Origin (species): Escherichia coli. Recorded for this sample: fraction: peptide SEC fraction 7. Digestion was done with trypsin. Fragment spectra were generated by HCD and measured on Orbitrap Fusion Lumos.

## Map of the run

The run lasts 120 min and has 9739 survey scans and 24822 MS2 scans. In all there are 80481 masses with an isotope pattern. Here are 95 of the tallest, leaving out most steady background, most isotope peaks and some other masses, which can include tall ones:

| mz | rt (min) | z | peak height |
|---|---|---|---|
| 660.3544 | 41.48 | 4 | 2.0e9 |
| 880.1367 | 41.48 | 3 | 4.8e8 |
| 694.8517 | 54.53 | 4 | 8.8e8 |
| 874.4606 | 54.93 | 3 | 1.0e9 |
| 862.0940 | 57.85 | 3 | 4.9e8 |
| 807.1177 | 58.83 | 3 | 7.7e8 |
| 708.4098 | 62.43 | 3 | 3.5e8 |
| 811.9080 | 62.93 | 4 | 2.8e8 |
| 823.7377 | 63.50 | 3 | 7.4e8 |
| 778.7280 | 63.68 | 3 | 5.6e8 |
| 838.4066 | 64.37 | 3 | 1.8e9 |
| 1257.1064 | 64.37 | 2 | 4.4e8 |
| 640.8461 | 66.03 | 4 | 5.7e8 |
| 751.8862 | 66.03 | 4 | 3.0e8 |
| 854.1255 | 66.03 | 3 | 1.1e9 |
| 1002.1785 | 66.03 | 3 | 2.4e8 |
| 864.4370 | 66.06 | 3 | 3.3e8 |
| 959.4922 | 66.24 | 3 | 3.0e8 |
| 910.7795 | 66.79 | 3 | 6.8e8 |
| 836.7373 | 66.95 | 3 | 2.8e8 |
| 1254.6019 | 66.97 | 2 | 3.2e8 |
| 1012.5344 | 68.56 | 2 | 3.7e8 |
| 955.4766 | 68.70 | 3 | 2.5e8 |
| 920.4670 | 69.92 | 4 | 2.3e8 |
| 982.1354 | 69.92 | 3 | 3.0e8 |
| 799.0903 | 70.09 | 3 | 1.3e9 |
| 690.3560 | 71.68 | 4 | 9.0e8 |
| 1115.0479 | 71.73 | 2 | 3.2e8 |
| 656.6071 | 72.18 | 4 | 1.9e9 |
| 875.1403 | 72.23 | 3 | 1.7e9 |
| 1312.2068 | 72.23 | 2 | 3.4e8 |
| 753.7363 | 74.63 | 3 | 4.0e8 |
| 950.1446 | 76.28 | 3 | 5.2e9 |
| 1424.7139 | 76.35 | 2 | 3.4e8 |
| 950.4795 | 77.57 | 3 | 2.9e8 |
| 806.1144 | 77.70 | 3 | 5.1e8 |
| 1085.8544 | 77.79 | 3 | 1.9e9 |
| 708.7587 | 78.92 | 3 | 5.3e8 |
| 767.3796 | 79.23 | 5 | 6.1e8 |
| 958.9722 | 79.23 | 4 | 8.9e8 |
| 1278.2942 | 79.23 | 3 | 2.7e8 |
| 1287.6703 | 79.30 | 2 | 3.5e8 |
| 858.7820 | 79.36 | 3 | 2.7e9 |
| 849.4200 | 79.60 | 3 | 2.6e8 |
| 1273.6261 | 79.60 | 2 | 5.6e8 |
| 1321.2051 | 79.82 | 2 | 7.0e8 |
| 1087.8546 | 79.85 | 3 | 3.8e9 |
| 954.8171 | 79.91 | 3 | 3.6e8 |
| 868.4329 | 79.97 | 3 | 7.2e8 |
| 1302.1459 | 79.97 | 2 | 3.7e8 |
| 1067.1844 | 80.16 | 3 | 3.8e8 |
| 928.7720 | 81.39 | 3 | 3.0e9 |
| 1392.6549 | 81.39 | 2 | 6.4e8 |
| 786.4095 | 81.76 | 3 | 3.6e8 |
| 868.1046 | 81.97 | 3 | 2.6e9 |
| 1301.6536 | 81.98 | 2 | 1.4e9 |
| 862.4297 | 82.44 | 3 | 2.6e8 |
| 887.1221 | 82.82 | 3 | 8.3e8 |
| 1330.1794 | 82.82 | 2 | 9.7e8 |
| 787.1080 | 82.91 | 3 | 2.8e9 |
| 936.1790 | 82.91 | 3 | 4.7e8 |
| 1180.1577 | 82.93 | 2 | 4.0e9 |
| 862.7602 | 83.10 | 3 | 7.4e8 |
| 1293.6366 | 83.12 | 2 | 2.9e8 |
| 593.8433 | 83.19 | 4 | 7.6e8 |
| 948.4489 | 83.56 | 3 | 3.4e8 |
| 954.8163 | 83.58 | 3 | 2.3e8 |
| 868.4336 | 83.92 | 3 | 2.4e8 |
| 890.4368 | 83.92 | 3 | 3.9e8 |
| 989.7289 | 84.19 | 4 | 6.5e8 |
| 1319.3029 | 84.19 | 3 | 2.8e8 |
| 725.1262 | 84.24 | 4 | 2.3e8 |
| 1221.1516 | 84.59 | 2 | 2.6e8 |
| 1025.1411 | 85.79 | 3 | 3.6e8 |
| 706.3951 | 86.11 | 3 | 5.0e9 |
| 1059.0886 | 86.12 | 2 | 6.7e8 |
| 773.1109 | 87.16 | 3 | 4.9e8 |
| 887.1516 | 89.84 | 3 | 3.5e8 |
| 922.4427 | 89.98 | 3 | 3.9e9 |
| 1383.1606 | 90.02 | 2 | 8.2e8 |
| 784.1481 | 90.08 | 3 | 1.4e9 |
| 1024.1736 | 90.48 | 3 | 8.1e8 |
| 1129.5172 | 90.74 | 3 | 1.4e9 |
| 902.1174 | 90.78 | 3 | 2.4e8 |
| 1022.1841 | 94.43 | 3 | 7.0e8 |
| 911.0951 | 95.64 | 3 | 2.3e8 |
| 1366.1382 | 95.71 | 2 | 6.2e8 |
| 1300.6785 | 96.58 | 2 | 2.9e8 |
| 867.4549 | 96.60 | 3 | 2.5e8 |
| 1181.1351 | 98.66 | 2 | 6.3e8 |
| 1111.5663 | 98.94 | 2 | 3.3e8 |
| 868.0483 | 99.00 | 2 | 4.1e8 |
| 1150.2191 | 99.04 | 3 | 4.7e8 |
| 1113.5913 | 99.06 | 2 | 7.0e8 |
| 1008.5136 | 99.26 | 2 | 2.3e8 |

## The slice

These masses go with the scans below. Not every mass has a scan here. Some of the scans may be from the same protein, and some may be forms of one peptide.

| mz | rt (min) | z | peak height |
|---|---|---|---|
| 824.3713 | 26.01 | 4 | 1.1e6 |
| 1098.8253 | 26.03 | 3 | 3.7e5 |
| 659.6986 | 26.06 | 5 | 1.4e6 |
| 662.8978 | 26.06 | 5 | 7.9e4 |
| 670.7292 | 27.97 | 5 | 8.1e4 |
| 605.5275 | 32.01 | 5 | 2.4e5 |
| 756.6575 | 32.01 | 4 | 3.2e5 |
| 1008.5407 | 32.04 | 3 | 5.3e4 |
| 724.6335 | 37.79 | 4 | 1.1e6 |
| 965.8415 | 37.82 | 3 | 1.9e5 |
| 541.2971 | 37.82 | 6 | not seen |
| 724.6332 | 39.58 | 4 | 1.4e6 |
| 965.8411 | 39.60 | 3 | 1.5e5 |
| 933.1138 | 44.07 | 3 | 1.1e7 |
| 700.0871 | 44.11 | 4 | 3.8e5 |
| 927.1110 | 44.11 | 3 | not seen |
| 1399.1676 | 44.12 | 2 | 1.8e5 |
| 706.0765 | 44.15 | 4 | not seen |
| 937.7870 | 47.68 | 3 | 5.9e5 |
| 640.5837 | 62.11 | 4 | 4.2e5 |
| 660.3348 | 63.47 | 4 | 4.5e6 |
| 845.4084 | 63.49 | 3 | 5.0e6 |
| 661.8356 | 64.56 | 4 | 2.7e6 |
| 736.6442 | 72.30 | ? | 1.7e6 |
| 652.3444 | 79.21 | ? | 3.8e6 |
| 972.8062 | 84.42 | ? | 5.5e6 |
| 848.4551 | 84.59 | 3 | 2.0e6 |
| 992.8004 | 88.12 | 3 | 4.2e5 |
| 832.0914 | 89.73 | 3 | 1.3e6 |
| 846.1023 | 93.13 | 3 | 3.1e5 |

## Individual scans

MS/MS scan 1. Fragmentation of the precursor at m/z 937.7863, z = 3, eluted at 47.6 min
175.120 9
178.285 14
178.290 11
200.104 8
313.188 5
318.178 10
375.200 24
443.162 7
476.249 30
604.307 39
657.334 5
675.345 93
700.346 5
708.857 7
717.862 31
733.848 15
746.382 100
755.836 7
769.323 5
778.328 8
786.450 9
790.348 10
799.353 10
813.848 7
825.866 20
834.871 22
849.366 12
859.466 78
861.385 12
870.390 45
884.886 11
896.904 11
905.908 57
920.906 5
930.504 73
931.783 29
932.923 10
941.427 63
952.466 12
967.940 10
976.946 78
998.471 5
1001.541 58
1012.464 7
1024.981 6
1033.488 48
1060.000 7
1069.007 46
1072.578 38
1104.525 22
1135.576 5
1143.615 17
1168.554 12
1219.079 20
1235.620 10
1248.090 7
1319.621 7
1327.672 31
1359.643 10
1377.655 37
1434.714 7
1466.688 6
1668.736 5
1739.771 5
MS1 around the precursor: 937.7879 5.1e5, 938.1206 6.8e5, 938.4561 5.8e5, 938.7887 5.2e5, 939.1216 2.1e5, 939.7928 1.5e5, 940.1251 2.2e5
Fragment assignments: 175.120 y1 +R; 318.178 y2 +E[Methyl]; 375.200 y3 +G; 476.249 y4 +T; 604.307 y5 +Q; 675.345 y6 +A; 746.382 y7 +A; 859.466 y8 +L; 930.504 y9 +A; 1001.541 y10 +A; 1072.578 y11 +A; 1143.615 y12 +A; 708.857 y15++ +DSA; 313.188 b3 +LAQ; 700.346 b6 +MQQ; 755.836 b13++; 799.353 b14++ +S; 1668.736 b15 +A; 834.871 b15++; 1739.771 b16 +A; 870.390 b16++; 905.908 b17++ +A; 941.427 b18++ +A; 976.946 b19++ +A; 1033.488 b20++ +L; 1069.007 b21++ +A; 1104.525 b22++ +A; 1168.554 b23++ +Q; 1219.079 b24++ +T; 657.334 y6-H2O; 790.348 b14-H2O++; 825.866 b15-H2O++; 861.385 b16-H2O++; 896.904 b17-H2O++; 932.923 b18-NH3++; 967.940 b19-H2O++; 1024.981 b20-NH3++; 1060.000 b21-H2O++; 931.783 p-H2O+++; 200.104 int. AQ
Best hit: LAQMQQLSHQDDDSAAAAALAAQTGE[Methyl]R [strong, 90%]
Source protein: Protein translocase subunit SecA (secA, P10408)

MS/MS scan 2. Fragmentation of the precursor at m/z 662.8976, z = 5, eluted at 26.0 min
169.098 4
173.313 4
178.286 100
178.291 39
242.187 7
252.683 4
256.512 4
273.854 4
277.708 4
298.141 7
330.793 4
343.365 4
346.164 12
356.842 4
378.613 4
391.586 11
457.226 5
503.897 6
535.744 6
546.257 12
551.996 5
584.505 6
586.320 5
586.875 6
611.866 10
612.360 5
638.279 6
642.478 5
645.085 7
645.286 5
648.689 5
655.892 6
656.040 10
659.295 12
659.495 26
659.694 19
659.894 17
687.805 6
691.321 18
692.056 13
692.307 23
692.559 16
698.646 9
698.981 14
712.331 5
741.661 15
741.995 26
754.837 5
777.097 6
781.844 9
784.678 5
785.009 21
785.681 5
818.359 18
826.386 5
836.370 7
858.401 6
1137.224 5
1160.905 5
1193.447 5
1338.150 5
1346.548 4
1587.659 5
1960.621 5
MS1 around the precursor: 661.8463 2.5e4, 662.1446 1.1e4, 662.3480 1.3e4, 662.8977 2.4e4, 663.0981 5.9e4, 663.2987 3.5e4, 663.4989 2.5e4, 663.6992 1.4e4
Fragment assignments: 691.321 y6; 346.164 y6++; 754.837 y15++; 836.370 y16++ +Y; 698.646 y20+++; 741.661 y21+++ +E; 784.678 y22+++ +E; 818.359 y23+++ +T; 648.689 y30^5; 169.098 b2 +AP; 298.141 b3 +E; 546.257 b5 +FT; 858.401 b8 +PSQ; 712.331 b7-H2O; 659.295 p-H2O^5; 659.495 p-NH3^5; 659.694 p-NH3^5 isotope; 659.894 p-NH3^5 2nd isotope; 698.981 y20+++ isotope; 741.995 y21+++ isotope
Best hit: APEFTPSQTEEGDLHYGHGEAGTHAPGM[Oxidation]SQR [strong, 90%]
Source protein: Hydrogenase maturation factor HypB (hypB, P0AAN3)

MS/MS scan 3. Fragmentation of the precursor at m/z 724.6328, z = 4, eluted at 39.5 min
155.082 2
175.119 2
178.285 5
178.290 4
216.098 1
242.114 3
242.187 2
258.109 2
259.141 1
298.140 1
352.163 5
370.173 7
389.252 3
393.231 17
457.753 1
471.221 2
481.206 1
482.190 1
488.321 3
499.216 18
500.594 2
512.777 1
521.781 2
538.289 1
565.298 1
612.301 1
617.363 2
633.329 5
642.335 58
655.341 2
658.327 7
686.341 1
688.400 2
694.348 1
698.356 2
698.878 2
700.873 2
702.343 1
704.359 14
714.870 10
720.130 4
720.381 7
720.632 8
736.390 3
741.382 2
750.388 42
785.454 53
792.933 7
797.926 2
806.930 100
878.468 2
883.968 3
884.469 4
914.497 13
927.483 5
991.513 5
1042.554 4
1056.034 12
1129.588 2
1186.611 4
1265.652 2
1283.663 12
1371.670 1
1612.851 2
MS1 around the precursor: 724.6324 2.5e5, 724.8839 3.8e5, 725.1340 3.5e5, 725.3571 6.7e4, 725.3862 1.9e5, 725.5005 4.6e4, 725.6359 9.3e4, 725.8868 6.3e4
Fragment assignments: 175.119 y1 +R; 389.252 y3 +TL; 488.321 y4 +V; 617.363 y5 +E; 688.400 y6 +A; 785.454 y7 +P; 393.231 y7++; 914.497 y8 +E; 457.753 y8++; 1042.554 y9 +Q; 521.781 y9++; 1186.611 y11 +GS; 1283.663 y12 +P; 642.335 y12++; 698.878 y13++ +L; 242.187 b2 +KL; 927.483 b8; 1129.588 b10 +TT; 565.298 b10++; 658.327 b12++ +AD; 714.870 b13++ +L; 750.388 b14++ +A; 500.594 b14+++; 1612.851 b15 +L; 806.930 b15++; 538.289 b15+++; 883.968 b17++ +PG; 991.513 b19++ +SQ; 1056.034 b20++ +E; 704.359 b20+++; 512.777 y9-H2O++; 1265.652 y12-H2O; 633.329 y12-H2O++; 741.382 b14-H2O++; 797.926 b15-H2O++; 720.130 p-H2O++++; 720.381 p-NH3++++; 155.082 int. PG; 216.098 int. NT; 242.114 int. PGS; 258.109 int. QE; 298.140 int. EPA; 370.173 int. PGSQ; 499.216 int. PGSQE; 720.632 p-NH3++++ isotope; 884.469 b17++ isotope
Best hit: KLGNTRPC[Carbamidomethyl]TTADLALPGSQEPAEVTLR [very strong, 99%]
Source protein: Anaerobic glycerol-3-phosphate dehydrogenase subunit A (glpA, P0A9C1)

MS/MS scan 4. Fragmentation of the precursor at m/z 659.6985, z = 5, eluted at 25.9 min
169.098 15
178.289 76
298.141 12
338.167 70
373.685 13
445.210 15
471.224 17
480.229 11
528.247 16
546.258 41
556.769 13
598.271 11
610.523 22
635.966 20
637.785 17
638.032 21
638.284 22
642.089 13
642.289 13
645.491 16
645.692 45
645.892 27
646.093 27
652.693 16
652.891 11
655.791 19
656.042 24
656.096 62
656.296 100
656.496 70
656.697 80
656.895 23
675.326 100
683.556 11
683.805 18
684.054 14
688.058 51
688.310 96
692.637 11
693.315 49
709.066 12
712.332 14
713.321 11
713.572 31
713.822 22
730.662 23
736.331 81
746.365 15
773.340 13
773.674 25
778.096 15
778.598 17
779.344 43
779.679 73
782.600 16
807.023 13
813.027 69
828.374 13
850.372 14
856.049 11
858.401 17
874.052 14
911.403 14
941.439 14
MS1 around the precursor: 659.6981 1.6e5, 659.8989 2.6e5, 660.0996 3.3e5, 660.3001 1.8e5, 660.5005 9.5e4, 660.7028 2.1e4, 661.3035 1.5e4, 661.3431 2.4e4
Relative to scan 2, the neutral mass is about 16.00 Da lighter. Recurring here: scan 2's b2, b3, b5 and b8. Shifted by that mass, divided by the ion's charge: that scan's y6 to 675.326, y6++ to 338.167, y16++ to 828.374, y20+++ to 693.315, y21+++ to 736.331.
Fragment assignments: 675.326 y6; 338.167 y6++; 746.365 y7 +A; 373.685 y7++; 556.769 y11++; 828.374 y16++; 598.271 y17+++ +H; 635.966 y18+++ +L; 693.315 y20+++ +GD; 736.331 y21+++ +E; 779.344 y22+++ +E; 813.027 y23+++ +T; 645.491 y30^5; 169.098 b2 +AP; 298.141 b3 +E; 445.210 b4 +F; 546.258 b5 +T; 858.401 b8 +PSQ; 850.372 b24+++; 874.052 b25+++ +A; 528.247 b5-H2O; 712.332 b7-H2O; 941.439 b9-H2O; 656.096 p-H2O^5; 656.296 p-NH3^5; 645.692 y30^5 isotope; 645.892 y30^5 2nd isotope; 646.093 y30^5 3rd isotope; 656.496 p-NH3^5 isotope; 656.697 p-NH3^5 2nd isotope; 656.895 p-NH3^5 3rd isotope; 779.679 y22+++ isotope
Best hit: APEFTPSQTEEGDLHYGHGEAGTHAPGMSQR [strong, 90%]
Source protein: Hydrogenase maturation factor HypB (hypB, P0AAN3)

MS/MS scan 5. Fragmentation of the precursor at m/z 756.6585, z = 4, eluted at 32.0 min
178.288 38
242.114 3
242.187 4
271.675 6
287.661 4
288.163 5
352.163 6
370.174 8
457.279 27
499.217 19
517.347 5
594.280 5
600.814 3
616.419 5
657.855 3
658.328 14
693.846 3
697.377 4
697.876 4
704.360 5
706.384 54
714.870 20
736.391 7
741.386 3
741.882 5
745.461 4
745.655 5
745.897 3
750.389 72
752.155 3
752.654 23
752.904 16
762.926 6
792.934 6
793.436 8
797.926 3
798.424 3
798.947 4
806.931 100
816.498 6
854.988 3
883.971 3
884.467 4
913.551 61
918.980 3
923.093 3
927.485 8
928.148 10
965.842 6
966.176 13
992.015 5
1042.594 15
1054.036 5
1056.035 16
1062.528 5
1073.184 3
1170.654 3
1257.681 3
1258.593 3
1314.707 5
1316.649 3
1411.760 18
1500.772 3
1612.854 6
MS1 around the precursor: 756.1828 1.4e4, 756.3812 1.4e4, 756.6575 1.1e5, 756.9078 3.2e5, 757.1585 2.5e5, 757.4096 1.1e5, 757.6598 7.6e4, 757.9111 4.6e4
Relative to scan 3, this peptide measures about 128.10 Da heavier. The peaks in common include scan 3's b12++, b13++, b14++, b15, b15++, b17++, b20++ and b20+++. Shifted by that mass: that scan's y3 to 517.347 (y4 here), y4 to 616.419 (y5 here), y5 to 745.461 (y6 here), y6 to 816.498 (y7 here), y7 to 913.551 (y8 here).
Fragment assignments: 517.347 y4; 616.419 y5 +V; 745.461 y6 +E; 816.498 y7 +A; 913.551 y8 +P; 457.279 y8++; 1042.594 y9 +E; 1170.654 y10 +Q; 1257.681 y11 +S; 1314.707 y12 +G; 657.855 y12++; 1411.760 y13 +P; 706.384 y13++; 762.926 y14++ +L; 854.988 y16++ +LA; 928.148 y26+++; 965.842 y27+++ +L; 242.187 b2 +KL; 927.485 b8; 600.814 b11++ +TTA; 658.328 b12++ +D; 714.870 b13++ +L; 750.389 b14++ +A; 1612.854 b15 +L; 806.931 b15++; 883.971 b17++ +PG; 1056.035 b20++ +SQE; 704.360 b20+++; 697.377 y13-H2O++; 697.876 y13-NH3++; 741.386 b14-H2O++; 741.882 b14-NH3++; 797.926 b15-H2O++; 798.424 b15-NH3++; 918.980 b18-NH3++; 752.155 p-H2O++++; 242.114 int. PGS; 370.174 int. PGSQ; 499.217 int. PGSQE; 884.467 b17++ isotope; 966.176 y27+++ isotope
Best hit: KLGNTRPC[Carbamidomethyl]TTADLALPGSQEPAEVTLRK [very strong, 99%]
Source protein: Anaerobic glycerol-3-phosphate dehydrogenase subunit A (glpA, P0A9C1)

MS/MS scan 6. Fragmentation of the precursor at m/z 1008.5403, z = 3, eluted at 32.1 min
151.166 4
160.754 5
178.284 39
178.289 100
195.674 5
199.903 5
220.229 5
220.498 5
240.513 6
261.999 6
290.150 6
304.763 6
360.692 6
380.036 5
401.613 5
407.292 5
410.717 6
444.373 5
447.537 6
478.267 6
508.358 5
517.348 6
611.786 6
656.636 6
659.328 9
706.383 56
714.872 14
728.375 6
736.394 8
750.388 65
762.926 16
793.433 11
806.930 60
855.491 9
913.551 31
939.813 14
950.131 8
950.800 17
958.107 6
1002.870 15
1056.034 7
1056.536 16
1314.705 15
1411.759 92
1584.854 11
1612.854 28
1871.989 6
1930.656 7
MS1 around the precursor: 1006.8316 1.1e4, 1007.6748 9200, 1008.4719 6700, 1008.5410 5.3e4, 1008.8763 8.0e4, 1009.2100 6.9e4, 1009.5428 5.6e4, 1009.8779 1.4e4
The same neutral mass as scan 5, at another charge and at about the same time. Shared peaks include that scan's b15++, b20++, y4, y8, y12, y13, y13++ and y14++.
Fragment assignments: 517.348 y4; 913.551 y8; 1314.705 y12; 1411.759 y13 +P; 706.383 y13++; 762.926 y14++ +L; 714.872 b13++; 750.388 b14++ +A; 1612.854 b15 +L; 806.930 b15++; 1056.034 b20++; 1584.854 a15; 1002.870 p-NH3+++; 1056.536 b20++ isotope
Best hit: KLGNTRPC[Carbamidomethyl]TTADLALPGSQEPAEVTLRK [weak, 60%]
Source protein: Anaerobic glycerol-3-phosphate dehydrogenase subunit A (glpA, P0A9C1), if the peptide is right

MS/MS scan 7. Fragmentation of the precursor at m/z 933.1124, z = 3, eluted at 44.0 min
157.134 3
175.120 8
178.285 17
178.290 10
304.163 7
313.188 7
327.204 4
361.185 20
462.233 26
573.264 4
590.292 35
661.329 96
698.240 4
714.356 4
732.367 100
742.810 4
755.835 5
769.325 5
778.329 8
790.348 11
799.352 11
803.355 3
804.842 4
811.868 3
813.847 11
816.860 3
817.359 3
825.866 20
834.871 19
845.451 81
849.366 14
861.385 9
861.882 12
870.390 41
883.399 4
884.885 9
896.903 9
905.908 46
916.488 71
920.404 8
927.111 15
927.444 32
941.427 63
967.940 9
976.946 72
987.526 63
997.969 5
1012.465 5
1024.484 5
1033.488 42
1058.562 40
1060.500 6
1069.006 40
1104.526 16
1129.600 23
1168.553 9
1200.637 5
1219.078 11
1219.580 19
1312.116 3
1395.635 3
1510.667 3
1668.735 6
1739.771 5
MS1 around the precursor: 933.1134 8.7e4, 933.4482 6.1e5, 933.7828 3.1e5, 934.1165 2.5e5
Against scan 1, the neutral mass is about 14.02 Da lighter. Recurring here: scan 1's b18++, b19++, b20++, b21++, b22++, b23++, b24++ and y1. Shifted by that mass: scan 1's y2 to 304.163, y3 to 361.185, y4 to 462.233, y5 to 590.292, y6 to 661.329.
Fragment assignments: 175.120 y1 +R; 304.163 y2 +E; 361.185 y3 +G; 462.233 y4 +T; 590.292 y5 +Q; 661.329 y6 +A; 732.367 y7 +A; 845.451 y8 +L; 916.488 y9 +A; 987.526 y10 +A; 1058.562 y11 +A; 1129.600 y12 +A; 1200.637 y13 +A; 313.188 b3 +LAQ; 1395.635 b12; 1510.667 b13 +D; 755.835 b13++; 799.352 b14++ +S; 1668.735 b15 +A; 834.871 b15++; 1739.771 b16 +A; 870.390 b16++; 905.908 b17++ +A; 941.427 b18++ +A; 976.946 b19++ +A; 1033.488 b20++ +L; 1069.006 b21++ +A; 1104.526 b22++ +A; 1168.553 b23++ +Q; 1219.078 b24++ +T; 1312.116 b26++ +GE; 573.264 y5-NH3; 714.356 y7-H2O; 790.348 b14-H2O++; 825.866 b15-H2O++; 861.385 b16-H2O++; 861.882 b16-NH3++; 896.903 b17-H2O++; 967.940 b19-H2O++; 1024.484 b20-H2O++; 1060.500 b21-NH3++; 157.134 a2; 927.111 p-H2O+++; 927.444 p-NH3+++; 327.204 int. AAAL; 1219.580 b24++ isotope
Best hit: LAQMQQLSHQDDDSAAAAALAAQTGER [very strong, 99%]
Source protein: Protein translocase subunit SecA (secA, P10408)

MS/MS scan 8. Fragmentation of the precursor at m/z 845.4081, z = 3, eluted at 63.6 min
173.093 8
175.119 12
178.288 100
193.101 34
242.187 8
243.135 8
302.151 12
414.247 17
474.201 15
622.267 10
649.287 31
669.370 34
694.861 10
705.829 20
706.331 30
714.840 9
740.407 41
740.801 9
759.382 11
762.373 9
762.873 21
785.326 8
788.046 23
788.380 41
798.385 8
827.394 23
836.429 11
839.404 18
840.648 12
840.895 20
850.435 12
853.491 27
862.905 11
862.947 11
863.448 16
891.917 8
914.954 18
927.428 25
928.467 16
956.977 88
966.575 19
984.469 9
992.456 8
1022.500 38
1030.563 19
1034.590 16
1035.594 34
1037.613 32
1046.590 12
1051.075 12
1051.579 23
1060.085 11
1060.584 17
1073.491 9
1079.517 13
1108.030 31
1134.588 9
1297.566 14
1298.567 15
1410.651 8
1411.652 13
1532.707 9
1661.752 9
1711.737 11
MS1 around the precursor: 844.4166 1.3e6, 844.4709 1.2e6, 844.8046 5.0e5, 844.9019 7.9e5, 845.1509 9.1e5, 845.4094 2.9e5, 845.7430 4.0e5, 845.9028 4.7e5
Fragment assignments: 669.370 y7; 740.407 y8 +A; 853.491 y9 +I; 966.575 y10 +L; 1037.613 y11 +A; 862.947 y17++; 928.467 y18++ +M; 956.977 y19++ +G; 1022.500 y20++ +M; 1079.517 y21++ +N; 1108.030 y22++ +G; 788.046 y23+++ +F; 173.093 b2 +AT; 622.267 b6; 302.151 b3-H2O; 474.201 b5-NH3; 839.404 p-H2O+++; 788.380 y23+++ isotope; 863.448 y17++ isotope
Best hit: ATFGNMGMNDEETVALIAGGHTLGK [very strong, 99%]
Source protein: Catalase-peroxidase 1 (katG1, Q7A978) (or a close relative)

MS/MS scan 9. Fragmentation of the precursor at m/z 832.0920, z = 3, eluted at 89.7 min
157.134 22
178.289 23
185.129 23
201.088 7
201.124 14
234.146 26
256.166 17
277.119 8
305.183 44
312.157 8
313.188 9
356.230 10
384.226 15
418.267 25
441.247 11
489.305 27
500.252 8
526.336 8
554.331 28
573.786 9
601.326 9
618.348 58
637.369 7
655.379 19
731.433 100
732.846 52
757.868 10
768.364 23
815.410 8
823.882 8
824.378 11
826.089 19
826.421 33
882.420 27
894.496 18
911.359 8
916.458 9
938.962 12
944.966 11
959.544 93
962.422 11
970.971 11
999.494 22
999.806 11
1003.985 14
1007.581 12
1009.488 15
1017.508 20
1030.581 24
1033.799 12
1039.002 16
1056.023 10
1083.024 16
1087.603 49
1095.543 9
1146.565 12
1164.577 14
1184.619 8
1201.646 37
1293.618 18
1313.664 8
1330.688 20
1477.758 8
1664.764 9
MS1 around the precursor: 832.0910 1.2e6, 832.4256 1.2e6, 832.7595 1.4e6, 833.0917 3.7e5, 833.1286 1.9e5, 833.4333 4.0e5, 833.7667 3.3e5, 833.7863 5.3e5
Fragment assignments: 234.146 y2 +SK; 305.183 y3 +A; 418.267 y4 +L; 489.305 y5 +A; 618.348 y6 +E; 731.433 y7 +L; 959.544 y9 +EV; 1030.581 y10 +A; 1087.603 y11 +G; 1201.646 y12 +N; 601.326 y12++; 1330.688 y13 +E; 1477.758 y14 +F; 970.971 y18++; 1056.023 y20++ +GL; 185.129 b2 +AL; 256.166 b3 +A; 313.188 b4 +G; 384.226 b5 +A; 441.247 b6 +G; 554.331 b7 +L; 655.379 b8 +T; 815.410 b9 +C[Carbamidomethyl]; 916.458 b10 +T; 1017.508 b11 +T; 1164.577 b12 +F; 1293.618 b13 +E; 1664.764 b17; 201.124 y4-NH3++; 1184.619 y12-NH3; 1313.664 y13-NH3; 1083.024 y21-NH3++; 637.369 b8-H2O; 999.494 b11-H2O; 1146.565 b12-H2O; 157.134 a2; 356.230 a5; 526.336 a7; 826.089 p-H2O+++; 826.421 p-NH3+++; 201.088 int. AE; 277.119 int. FE
Best hit: ALAGAGLTC[Carbamidomethyl]TTFENGAEVLEALASK [very strong, 99%]
Source protein: DNA-binding transcriptional regulator NtrC (glnG, P0AFB9)

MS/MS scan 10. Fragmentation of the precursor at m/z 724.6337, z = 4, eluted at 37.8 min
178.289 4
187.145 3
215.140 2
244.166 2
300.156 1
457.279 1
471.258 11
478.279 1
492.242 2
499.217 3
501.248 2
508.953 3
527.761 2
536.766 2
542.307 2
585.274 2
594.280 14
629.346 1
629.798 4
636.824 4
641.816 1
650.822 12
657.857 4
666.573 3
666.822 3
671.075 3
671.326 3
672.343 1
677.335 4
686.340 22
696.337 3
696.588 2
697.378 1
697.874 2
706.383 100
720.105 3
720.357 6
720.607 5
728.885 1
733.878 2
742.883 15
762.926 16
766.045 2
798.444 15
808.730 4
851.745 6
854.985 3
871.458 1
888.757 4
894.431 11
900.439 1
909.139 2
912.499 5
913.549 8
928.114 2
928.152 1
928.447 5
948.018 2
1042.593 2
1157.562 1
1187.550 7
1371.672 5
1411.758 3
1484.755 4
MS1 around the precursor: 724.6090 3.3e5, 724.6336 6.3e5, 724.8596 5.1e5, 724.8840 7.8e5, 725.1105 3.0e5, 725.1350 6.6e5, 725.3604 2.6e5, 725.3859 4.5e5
Against scan 5, this peptide measures about 128.10 Da lighter. The peaks in common include scan 5's y8++, y9, y12++, y13, y13++, y14++, y16++ and y26+++. Shifted by that mass, divided by the ion's charge: that scan's b11++ to 536.766 (b10++ here), b12++ to 594.280 (b11++ here), b13++ to 650.822 (b12++ here), b14++ to 686.340 (b13++ here), b15 to 1484.755 (b14 here).
Fragment assignments: 913.549 y8; 457.279 y8++; 1042.593 y9 +E; 629.346 y11++ +SQ; 657.857 y12++ +G; 1411.758 y13 +P; 706.383 y13++; 471.258 y13+++; 762.926 y14++ +L; 508.953 y14+++; 798.444 y15++ +A; 854.985 y16++ +L; 912.499 y17++ +D; 948.018 y18++ +A; 909.139 y25+++; 928.152 y26+++ +G; 542.307 b5; 900.439 b8 +PC[Carbamidomethyl]T; 501.248 b9++ +T; 536.766 b10++ +A; 1187.550 b11 +D; 594.280 b11++; 650.822 b12++ +L; 1371.672 b13 +A; 686.340 b13++; 1484.755 b14 +L; 742.883 b14++; 697.378 y13-H2O++; 697.874 y13-NH3++; 492.242 b9-H2O++; 527.761 b10-H2O++; 585.274 b11-H2O++; 641.816 b12-H2O++; 677.335 b13-H2O++; 733.878 b14-H2O++; 187.145 int. TL-CO; 215.140 int. TL; 300.156 int. ADL; 499.217 int. PGSQE
Best hit: LGNTRPC[Carbamidomethyl]TTADLALPGSQEPAEVTLRK [very strong, 99%]
Source protein: Anaerobic glycerol-3-phosphate dehydrogenase subunit A (glpA, P0A9C1)

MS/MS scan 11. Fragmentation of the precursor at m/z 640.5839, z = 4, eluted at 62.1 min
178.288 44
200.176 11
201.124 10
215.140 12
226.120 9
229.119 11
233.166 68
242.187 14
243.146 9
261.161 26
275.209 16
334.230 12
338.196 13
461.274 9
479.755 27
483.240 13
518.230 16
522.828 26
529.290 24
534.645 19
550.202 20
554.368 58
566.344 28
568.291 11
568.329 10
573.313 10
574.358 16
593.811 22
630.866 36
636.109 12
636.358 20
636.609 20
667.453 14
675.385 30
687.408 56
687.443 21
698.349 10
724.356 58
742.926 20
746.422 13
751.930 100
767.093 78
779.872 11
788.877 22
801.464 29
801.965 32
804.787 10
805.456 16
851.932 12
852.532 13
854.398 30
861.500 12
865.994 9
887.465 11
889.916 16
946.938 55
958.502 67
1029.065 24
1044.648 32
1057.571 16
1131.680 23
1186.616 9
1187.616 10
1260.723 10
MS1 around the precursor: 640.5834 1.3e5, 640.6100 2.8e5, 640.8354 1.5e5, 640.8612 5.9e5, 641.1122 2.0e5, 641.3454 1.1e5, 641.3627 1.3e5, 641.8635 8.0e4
Fragment assignments: 724.356 y12++; 483.240 y12+++; 788.877 y13++ +E; 854.398 y14++ +M; 889.916 y15++ +A; 946.938 y16++ +N; 554.368 b5; 667.453 b6 +I; 334.230 b6++; 852.532 b8 +NA; 242.187 y2-H2O; 779.872 y13-H2O++; 200.176 a2; 518.230 int. EMEK
Best hit: KVVNIINAMEPEMEKLSDEELK [strong, 90%]
Source protein: Protein translocase subunit SecA (secA, P10408)

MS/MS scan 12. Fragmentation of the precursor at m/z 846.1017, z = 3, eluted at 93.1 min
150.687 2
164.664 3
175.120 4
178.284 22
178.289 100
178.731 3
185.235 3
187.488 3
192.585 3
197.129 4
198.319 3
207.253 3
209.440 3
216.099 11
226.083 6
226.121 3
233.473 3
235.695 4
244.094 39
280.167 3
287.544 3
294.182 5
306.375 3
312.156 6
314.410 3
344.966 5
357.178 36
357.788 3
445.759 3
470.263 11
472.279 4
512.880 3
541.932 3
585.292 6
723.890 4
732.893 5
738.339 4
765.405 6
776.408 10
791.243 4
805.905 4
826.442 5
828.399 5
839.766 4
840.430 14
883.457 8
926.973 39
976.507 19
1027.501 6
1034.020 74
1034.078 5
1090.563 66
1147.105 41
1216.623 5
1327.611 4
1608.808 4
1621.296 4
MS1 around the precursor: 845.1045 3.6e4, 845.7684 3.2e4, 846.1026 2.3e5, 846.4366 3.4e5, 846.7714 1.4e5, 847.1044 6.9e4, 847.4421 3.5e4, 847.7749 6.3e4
Fragment assignments: 294.182 y2 +FK; 197.129 y3++ +V; 732.893 y12++; 776.408 y13++ +S; 883.457 y15++ +DV; 926.973 y16++ +S; 976.507 y17++ +V; 1034.020 y18++ +D; 1090.563 y19++ +L; 1147.105 y20++ +L; 244.094 b2 +NE; 357.178 b3 +L; 470.263 b4 +L; 585.292 b5 +D; 723.890 y12-H2O++; 226.083 b2-H2O; 216.099 a2; 840.430 p-NH3+++
Best hit: NELLDVSDVSETINSIRE[Methyl]DVFK [very weak, 10%] or NELLDVSDVSE[Methyl]TINSIREDVFK [very weak, 10%] or NELLDVSDVSETINSIR[Methyl]EDVFK [very weak, 5%] or NELLDVSDVSETINSIRED[Methyl]VFK [very weak, 5%]
Too few site-determining ions to place the modification firmly.
Source protein: Protein translocase subunit SecA (secA, P10408), if the peptide is right

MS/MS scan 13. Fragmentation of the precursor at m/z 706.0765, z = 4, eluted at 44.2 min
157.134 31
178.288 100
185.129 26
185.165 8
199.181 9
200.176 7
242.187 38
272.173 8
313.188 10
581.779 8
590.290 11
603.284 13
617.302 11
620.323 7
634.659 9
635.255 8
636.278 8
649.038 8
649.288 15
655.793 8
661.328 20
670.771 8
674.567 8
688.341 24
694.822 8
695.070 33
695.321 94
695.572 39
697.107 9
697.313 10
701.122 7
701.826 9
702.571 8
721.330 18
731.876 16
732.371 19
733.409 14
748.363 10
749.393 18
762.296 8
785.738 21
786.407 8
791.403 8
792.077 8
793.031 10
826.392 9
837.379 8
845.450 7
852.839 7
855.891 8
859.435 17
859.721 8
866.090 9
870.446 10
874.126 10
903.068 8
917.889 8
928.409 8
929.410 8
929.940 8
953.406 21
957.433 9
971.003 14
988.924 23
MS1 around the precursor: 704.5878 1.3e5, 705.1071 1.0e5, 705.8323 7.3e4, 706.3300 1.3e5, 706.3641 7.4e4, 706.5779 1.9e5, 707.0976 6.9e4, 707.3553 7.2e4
Fragment assignments: 590.290 y5; 661.328 y6 +A; 732.371 y7 +A; 845.450 y8 +L; 185.129 b2 +LA; 313.188 b3 +Q; 917.889 b17++; 953.406 b18++ +A; 988.924 b19++ +A; 157.134 a2; 701.826 p-NH3++++
Best hit: LAQMQQLSHQDDDSAAAAALAAQTGER with an aluminium ion in place of three protons (+23.958 Da); the site is not settled [weak, 40%]
Source protein: Protein translocase subunit SecA (secA, P10408), if the peptide is right

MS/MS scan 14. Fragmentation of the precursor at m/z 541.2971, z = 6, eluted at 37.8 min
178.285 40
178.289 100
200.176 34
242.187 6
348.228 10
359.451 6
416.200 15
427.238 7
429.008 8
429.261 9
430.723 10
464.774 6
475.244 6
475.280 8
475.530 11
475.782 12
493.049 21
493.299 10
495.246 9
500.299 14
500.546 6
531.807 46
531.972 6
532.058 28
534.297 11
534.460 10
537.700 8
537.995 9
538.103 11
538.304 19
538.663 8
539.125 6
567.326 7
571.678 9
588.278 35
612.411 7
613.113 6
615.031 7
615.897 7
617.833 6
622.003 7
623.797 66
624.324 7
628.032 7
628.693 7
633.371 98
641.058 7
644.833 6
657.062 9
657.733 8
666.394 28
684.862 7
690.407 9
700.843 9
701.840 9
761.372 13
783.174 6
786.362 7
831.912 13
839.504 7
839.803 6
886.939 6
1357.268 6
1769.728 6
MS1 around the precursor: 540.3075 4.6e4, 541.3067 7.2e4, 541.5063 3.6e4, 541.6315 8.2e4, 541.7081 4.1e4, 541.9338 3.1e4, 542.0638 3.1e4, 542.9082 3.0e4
Fragment assignments: 475.244 y3 +HYR; 761.372 y6 +NTA; 430.723 y7++ +V; 495.246 y8++ +E; 588.278 y10++ +GE; 623.797 y11++ +A; 416.200 y11+++; 701.840 y13++ +GV; 615.897 b11++; 500.299 b13+++ +MH; 537.995 b14+++ +I; 571.678 b15+++ +T; 633.371 b17+++ +QG; 666.394 b18+++ +V
Best hit: RGQRPAKPLLLMHITQGVAGEEVNTAHYR [strong, 90%]
Source protein: Iron-sulfur cluster assembly protein SufD (sufD, P77689)

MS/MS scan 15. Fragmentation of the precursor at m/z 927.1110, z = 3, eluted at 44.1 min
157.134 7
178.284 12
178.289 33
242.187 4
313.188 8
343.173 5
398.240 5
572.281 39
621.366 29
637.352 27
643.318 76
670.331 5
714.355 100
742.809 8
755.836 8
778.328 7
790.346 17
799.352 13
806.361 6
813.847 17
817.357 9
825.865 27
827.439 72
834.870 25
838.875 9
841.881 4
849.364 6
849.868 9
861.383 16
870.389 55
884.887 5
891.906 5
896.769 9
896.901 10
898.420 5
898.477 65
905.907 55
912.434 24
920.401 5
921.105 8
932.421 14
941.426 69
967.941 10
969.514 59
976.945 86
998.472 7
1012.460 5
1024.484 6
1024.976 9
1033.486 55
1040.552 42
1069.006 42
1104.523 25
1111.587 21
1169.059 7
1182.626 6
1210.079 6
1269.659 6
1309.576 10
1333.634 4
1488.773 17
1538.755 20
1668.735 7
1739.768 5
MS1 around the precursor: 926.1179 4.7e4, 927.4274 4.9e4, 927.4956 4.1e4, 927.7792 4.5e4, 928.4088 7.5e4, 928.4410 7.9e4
Relative to scan 7, the neutral mass is about 18.00 Da lighter. Recurring here: that scan's b16, b16++, b17++, b18++, b19++, b20++, b21++ and b22++. Moved by the same mass: that scan's y3 to 343.173, y6 to 643.318, y7 to 714.355, y8 to 827.439, y9 to 898.477.
Fragment assignments: 343.173 y3 +GE[Dehydrated]R; 643.318 y6 +AQT; 714.355 y7 +A; 827.439 y8 +L; 898.477 y9 +A; 969.514 y10 +A; 1040.552 y11 +A; 1111.587 y12 +A; 1182.626 y13 +A; 1269.659 y14 +S; 313.188 b3 +LAQ; 755.836 b13++; 799.352 b14++ +S; 1668.735 b15 +A; 834.870 b15++; 1739.768 b16 +A; 870.389 b16++; 905.907 b17++ +A; 941.426 b18++ +A; 976.945 b19++ +A; 1033.486 b20++ +L; 1069.006 b21++ +A; 1104.523 b22++ +A; 790.346 b14-H2O++; 825.865 b15-H2O++; 861.383 b16-H2O++; 896.901 b17-H2O++; 932.421 b18-H2O++; 967.941 b19-H2O++; 1024.484 b20-H2O++; 1024.976 b20-NH3++; 1210.079 b24-H2O++; 157.134 a2; 921.105 p-H2O+++
Best hit: LAQMQQLSHQDDDSAAAAALAAQTGE[Dehydrated]R [moderate, 65%] or LAQMQQLSHQDDDSAAAAALAAQT[Dehydrated]GER [very weak, 15%]
Too few site-determining ions to place the modification firmly.
Source protein: Protein translocase subunit SecA (secA, P10408)

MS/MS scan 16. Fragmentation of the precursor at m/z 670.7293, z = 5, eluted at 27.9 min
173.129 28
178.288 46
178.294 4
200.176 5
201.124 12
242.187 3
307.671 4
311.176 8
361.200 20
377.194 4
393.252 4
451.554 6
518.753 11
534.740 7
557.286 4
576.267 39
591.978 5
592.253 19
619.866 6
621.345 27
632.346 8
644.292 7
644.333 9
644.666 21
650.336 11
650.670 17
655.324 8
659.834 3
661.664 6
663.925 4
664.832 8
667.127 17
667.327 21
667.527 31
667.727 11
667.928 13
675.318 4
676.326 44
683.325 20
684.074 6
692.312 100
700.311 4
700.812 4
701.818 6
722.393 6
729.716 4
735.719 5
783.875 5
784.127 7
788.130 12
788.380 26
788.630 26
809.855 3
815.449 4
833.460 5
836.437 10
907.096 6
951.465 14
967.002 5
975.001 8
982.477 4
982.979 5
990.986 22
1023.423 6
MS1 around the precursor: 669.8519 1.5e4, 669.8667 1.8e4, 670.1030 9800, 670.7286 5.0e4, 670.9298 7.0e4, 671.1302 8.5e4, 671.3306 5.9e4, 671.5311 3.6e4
Fragment assignments: -
Best hit: unidentified

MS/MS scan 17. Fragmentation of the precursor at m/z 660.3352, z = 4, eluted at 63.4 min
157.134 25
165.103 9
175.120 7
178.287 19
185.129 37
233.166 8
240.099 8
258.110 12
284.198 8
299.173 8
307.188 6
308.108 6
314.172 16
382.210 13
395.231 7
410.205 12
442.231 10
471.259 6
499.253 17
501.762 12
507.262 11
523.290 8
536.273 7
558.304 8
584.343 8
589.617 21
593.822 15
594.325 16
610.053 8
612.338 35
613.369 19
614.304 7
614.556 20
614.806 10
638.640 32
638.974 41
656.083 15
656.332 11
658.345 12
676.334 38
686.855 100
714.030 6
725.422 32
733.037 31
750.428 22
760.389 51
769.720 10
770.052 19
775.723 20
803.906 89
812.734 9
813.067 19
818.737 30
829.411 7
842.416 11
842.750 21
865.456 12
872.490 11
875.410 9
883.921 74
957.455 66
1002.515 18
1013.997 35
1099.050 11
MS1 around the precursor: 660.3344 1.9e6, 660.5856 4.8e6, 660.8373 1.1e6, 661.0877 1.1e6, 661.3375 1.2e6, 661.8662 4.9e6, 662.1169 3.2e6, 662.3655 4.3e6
Fragment assignments: 175.120 y1 +R; 613.369 y5; 307.188 y5++; 750.428 y6 +H; 865.456 y7 +D; 1002.515 y8 +H; 501.762 y8++; 558.304 y9++ +I; 593.822 y10++ +A; 658.345 y11++ +E; 686.855 y12++ +G; 760.389 y13++ +F; 507.262 y13+++; 803.906 y14++ +S; 536.273 y14+++; 883.921 y15++ +C[Carbamidomethyl]; 589.617 y15+++; 957.455 y16++ +F; 638.640 y16+++; 1013.997 y17++ +I; 676.334 y17+++; 714.030 y18+++ +I; 1099.050 y19++ +G; 733.037 y19+++; 775.723 y20+++ +Q; 818.737 y21+++ +E; 614.304 y21++++; 842.416 y22+++ +A; 185.129 b2 +LA; 314.172 b3 +E; 442.231 b4 +Q; 499.253 b5 +G; 612.338 b6 +I; 725.422 b7 +I; 872.490 b8 +F; 875.410 y15-NH3++; 594.325 b6-H2O; 157.134 a2; 471.259 a5; 584.343 a6; 656.083 p-NH3++++; 240.099 int. EQ-H2O; 258.110 int. EQ; 284.198 int. GII; 299.173 int. QGI; 308.108 int. FC[Carbamidomethyl]; 614.556 y21++++ isotope; 614.806 y21++++ 2nd isotope; 638.974 y16+++ isotope; 656.332 p-NH3++++ isotope; 842.750 y22+++ isotope
Best hit: LAEQGIIFC[Carbamidomethyl]SFGEAIHDHPELVR [very strong, 99%]
Source protein: Iron-sulfur cluster assembly protein SufB (sufB, P77522)

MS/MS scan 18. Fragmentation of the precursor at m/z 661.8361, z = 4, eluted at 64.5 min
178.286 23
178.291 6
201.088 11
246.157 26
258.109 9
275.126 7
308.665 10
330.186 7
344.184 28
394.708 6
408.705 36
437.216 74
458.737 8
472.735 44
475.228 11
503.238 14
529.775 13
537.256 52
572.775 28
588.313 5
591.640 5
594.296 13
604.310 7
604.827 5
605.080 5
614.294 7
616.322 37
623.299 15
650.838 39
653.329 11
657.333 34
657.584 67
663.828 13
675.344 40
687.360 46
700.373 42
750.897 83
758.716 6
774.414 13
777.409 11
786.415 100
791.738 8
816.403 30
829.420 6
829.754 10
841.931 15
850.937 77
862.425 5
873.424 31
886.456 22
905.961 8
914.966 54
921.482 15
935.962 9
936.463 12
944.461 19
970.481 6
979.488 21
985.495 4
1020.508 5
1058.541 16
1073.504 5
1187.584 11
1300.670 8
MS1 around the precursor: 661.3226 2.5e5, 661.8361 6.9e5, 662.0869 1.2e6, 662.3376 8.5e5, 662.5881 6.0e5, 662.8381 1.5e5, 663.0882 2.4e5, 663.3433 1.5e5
Fragment assignments: 246.157 y2 +AR; 475.228 y4 +ND; 588.313 y5 +L; 675.344 y6 +S; 774.414 y7 +V; 921.482 y8 +F; 1058.541 y9 +H; 529.775 y9++; 1187.584 y10 +E; 594.296 y10++; 1300.670 y11 +I; 650.838 y11++; 700.373 y12++ +V; 750.897 y13++ +T; 786.415 y14++ +A; 850.937 y15++ +E; 886.456 y16++ +A; 914.966 y17++ +G; 979.488 y18++ +E; 653.329 y18+++; 275.126 b2 +HH; 503.238 b4 +LD; 616.322 b5 +L; 308.665 b5++; 687.360 b6 +A; 344.184 b6++; 816.403 b7 +E; 408.705 b7++; 873.424 b8 +G; 437.216 b8++; 944.461 b9 +A; 472.735 b9++; 1073.504 b10 +E; 537.256 b10++; 572.775 b11++ +A; 623.299 b12++ +T; 862.425 b16++; 935.962 b17++ +F; 985.495 b18++ +V; 657.333 b18+++; 777.409 y14-H2O++; 841.931 y15-H2O++; 905.961 y17-H2O++; 970.481 y18-H2O++; 614.294 b12-H2O++; 663.828 b13-H2O++; 657.584 p-NH3++++; 201.088 int. AE; 258.109 int. AEG; 936.463 b17++ isotope
Best hit: HHLDLAEGAEATVIEHFVSLNDAR [very strong, 99%]
Source protein: Iron-sulfur cluster assembly protein SufD (sufD, P77689)

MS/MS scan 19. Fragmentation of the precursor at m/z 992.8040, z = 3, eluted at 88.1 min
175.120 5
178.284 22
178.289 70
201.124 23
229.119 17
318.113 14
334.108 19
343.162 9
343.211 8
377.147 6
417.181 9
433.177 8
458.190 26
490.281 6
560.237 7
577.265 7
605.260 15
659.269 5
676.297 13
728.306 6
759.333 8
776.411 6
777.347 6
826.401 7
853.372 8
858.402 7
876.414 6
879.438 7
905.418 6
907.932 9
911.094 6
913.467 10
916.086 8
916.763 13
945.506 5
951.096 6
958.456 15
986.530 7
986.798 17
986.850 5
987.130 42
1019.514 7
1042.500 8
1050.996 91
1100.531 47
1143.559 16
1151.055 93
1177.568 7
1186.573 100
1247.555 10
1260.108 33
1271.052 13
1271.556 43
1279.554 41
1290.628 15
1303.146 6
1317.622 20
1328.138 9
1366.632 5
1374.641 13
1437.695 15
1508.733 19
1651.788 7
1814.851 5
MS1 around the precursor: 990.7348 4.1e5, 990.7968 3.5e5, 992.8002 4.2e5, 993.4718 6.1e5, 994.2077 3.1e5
Fragment assignments: 175.120 y1 +R; 343.211 y3 +PA; 490.281 y4 +F; 776.411 y7 +NAT; 913.467 y8 +H; 1143.559 y10 +TE; 1290.628 y11 +F; 1437.695 y12 +F; 1508.733 y13 +A; 1651.788 y14 +E[Methyl]; 826.401 y14++; 1814.851 y15 +Y; 907.932 y15++; 958.456 y16++ +T; 1050.996 y18++ +NA; 1100.531 y19++ +V; 1151.055 y20++ +T; 1186.573 y21++ +A; 1260.108 y22++ +F; 1317.622 y23++ +D; 1374.641 y24++ +N; 916.763 y24+++; 229.119 b2 +DL; 343.162 b3 +N; 458.190 b4 +D; 605.260 b5 +F; 676.297 b6 +A; 777.347 b7 +T; 876.414 b8 +V; 1177.568 y21-H2O++; 659.269 b6-NH3; 759.333 b7-H2O; 858.402 b8-H2O; 201.124 a2; 577.265 a5; 986.798 p-H2O+++; 987.130 p-NH3+++; 377.147 int. NDF
Best hit: DLNDFATVNATYE[Methyl]AFFTEHNATFPAR [strong, 90%]
Source protein: 2-iminobutanoate/2-iminopropanoate deaminase (ridA, P0AF93)

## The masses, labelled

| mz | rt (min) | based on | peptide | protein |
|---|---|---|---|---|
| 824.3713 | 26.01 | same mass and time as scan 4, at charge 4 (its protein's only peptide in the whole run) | APEFTPSQTEEGDLHYGHGEAGTHAPGMSQR | hypB (rests on one peptide) |
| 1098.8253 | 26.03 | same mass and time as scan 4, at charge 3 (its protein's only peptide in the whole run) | APEFTPSQTEEGDLHYGHGEAGTHAPGMSQR | hypB (rests on one peptide) |
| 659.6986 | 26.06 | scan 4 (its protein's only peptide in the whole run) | APEFTPSQTEEGDLHYGHGEAGTHAPGMSQR | hypB (rests on one peptide) |
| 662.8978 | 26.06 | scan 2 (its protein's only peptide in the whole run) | APEFTPSQTEEGDLHYGHGEAGTHAPGM[Oxidation]SQR | hypB (rests on one peptide) |
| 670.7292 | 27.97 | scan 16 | unknown | - |
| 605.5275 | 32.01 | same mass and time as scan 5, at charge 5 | KLGNTRPC[Carbamidomethyl]TTADLALPGSQEPAEVTLRK | glpA |
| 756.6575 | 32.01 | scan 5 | KLGNTRPC[Carbamidomethyl]TTADLALPGSQEPAEVTLRK | glpA |
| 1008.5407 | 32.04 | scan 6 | KLGNTRPC[Carbamidomethyl]TTADLALPGSQEPAEVTLRK (uncertain) | glpA, if the peptide is right |
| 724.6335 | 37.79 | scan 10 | LGNTRPC[Carbamidomethyl]TTADLALPGSQEPAEVTLRK | glpA |
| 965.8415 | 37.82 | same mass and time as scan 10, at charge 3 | LGNTRPC[Carbamidomethyl]TTADLALPGSQEPAEVTLRK | glpA |
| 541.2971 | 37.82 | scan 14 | RGQRPAKPLLLMHITQGVAGEEVNTAHYR | sufD |
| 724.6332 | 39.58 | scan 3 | KLGNTRPC[Carbamidomethyl]TTADLALPGSQEPAEVTLR | glpA |
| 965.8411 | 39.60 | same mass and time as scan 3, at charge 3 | KLGNTRPC[Carbamidomethyl]TTADLALPGSQEPAEVTLR | glpA |
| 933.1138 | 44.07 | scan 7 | LAQMQQLSHQDDDSAAAAALAAQTGER | secA |
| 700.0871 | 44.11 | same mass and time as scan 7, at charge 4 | LAQMQQLSHQDDDSAAAAALAAQTGER | secA |
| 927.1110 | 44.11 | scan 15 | LAQMQQLSHQDDDSAAAAALAAQTGE[Dehydrated]R (site uncertain) | secA |
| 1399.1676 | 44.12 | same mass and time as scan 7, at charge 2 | LAQMQQLSHQDDDSAAAAALAAQTGER | secA |
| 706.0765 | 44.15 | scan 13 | LAQMQQLSHQDDDSAAAAALAAQTGER with an aluminium ion in place of three protons (+23.958 Da); the site is not settled (only a guess) | secA, if the peptide is right |
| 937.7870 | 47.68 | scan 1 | LAQMQQLSHQDDDSAAAAALAAQTGE[Methyl]R | secA |
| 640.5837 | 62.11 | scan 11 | KVVNIINAMEPEMEKLSDEELK | secA |
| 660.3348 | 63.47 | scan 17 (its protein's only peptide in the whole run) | LAEQGIIFC[Carbamidomethyl]SFGEAIHDHPELVR | sufB (rests on one peptide) |
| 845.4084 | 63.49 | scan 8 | ATFGNMGMNDEETVALIAGGHTLGK | katG1 (or a close relative) |
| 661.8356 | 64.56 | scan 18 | HHLDLAEGAEATVIEHFVSLNDAR | sufD |
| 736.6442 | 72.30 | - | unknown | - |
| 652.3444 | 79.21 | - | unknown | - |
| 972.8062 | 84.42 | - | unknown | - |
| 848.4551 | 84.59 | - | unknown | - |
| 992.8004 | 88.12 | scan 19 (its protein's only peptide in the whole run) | DLNDFATVNATYE[Methyl]AFFTEHNATFPAR | ridA (rests on one peptide) |
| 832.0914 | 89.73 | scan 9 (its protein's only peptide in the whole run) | ALAGAGLTC[Carbamidomethyl]TTFENGAEVLEALASK | glnG (rests on one peptide) |
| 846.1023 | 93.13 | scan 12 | NELLDVSDVSETINSIRE[Methyl]DVFK (only a guess) | secA, if the peptide is right |

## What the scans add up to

- Scans 1, 7, 11 and 15: 2 peptides of Protein translocase subunit SecA (secA, P10408). These scans cover residues 23-44 and 851-877 of its 901 residues. Scans 12 and 13 may belong here too.
- Scans 3, 5 and 10: 3 peptides of Anaerobic glycerol-3-phosphate dehydrogenase subunit A (glpA, P0A9C1). These scans cover residues 372-399 of its 542 residues. Scan 6 may belong here too.
- Scans 14 and 18: 2 peptides of Iron-sulfur cluster assembly protein SufD (sufD, P77689). These scans cover residues 144-196 of its 423 residues.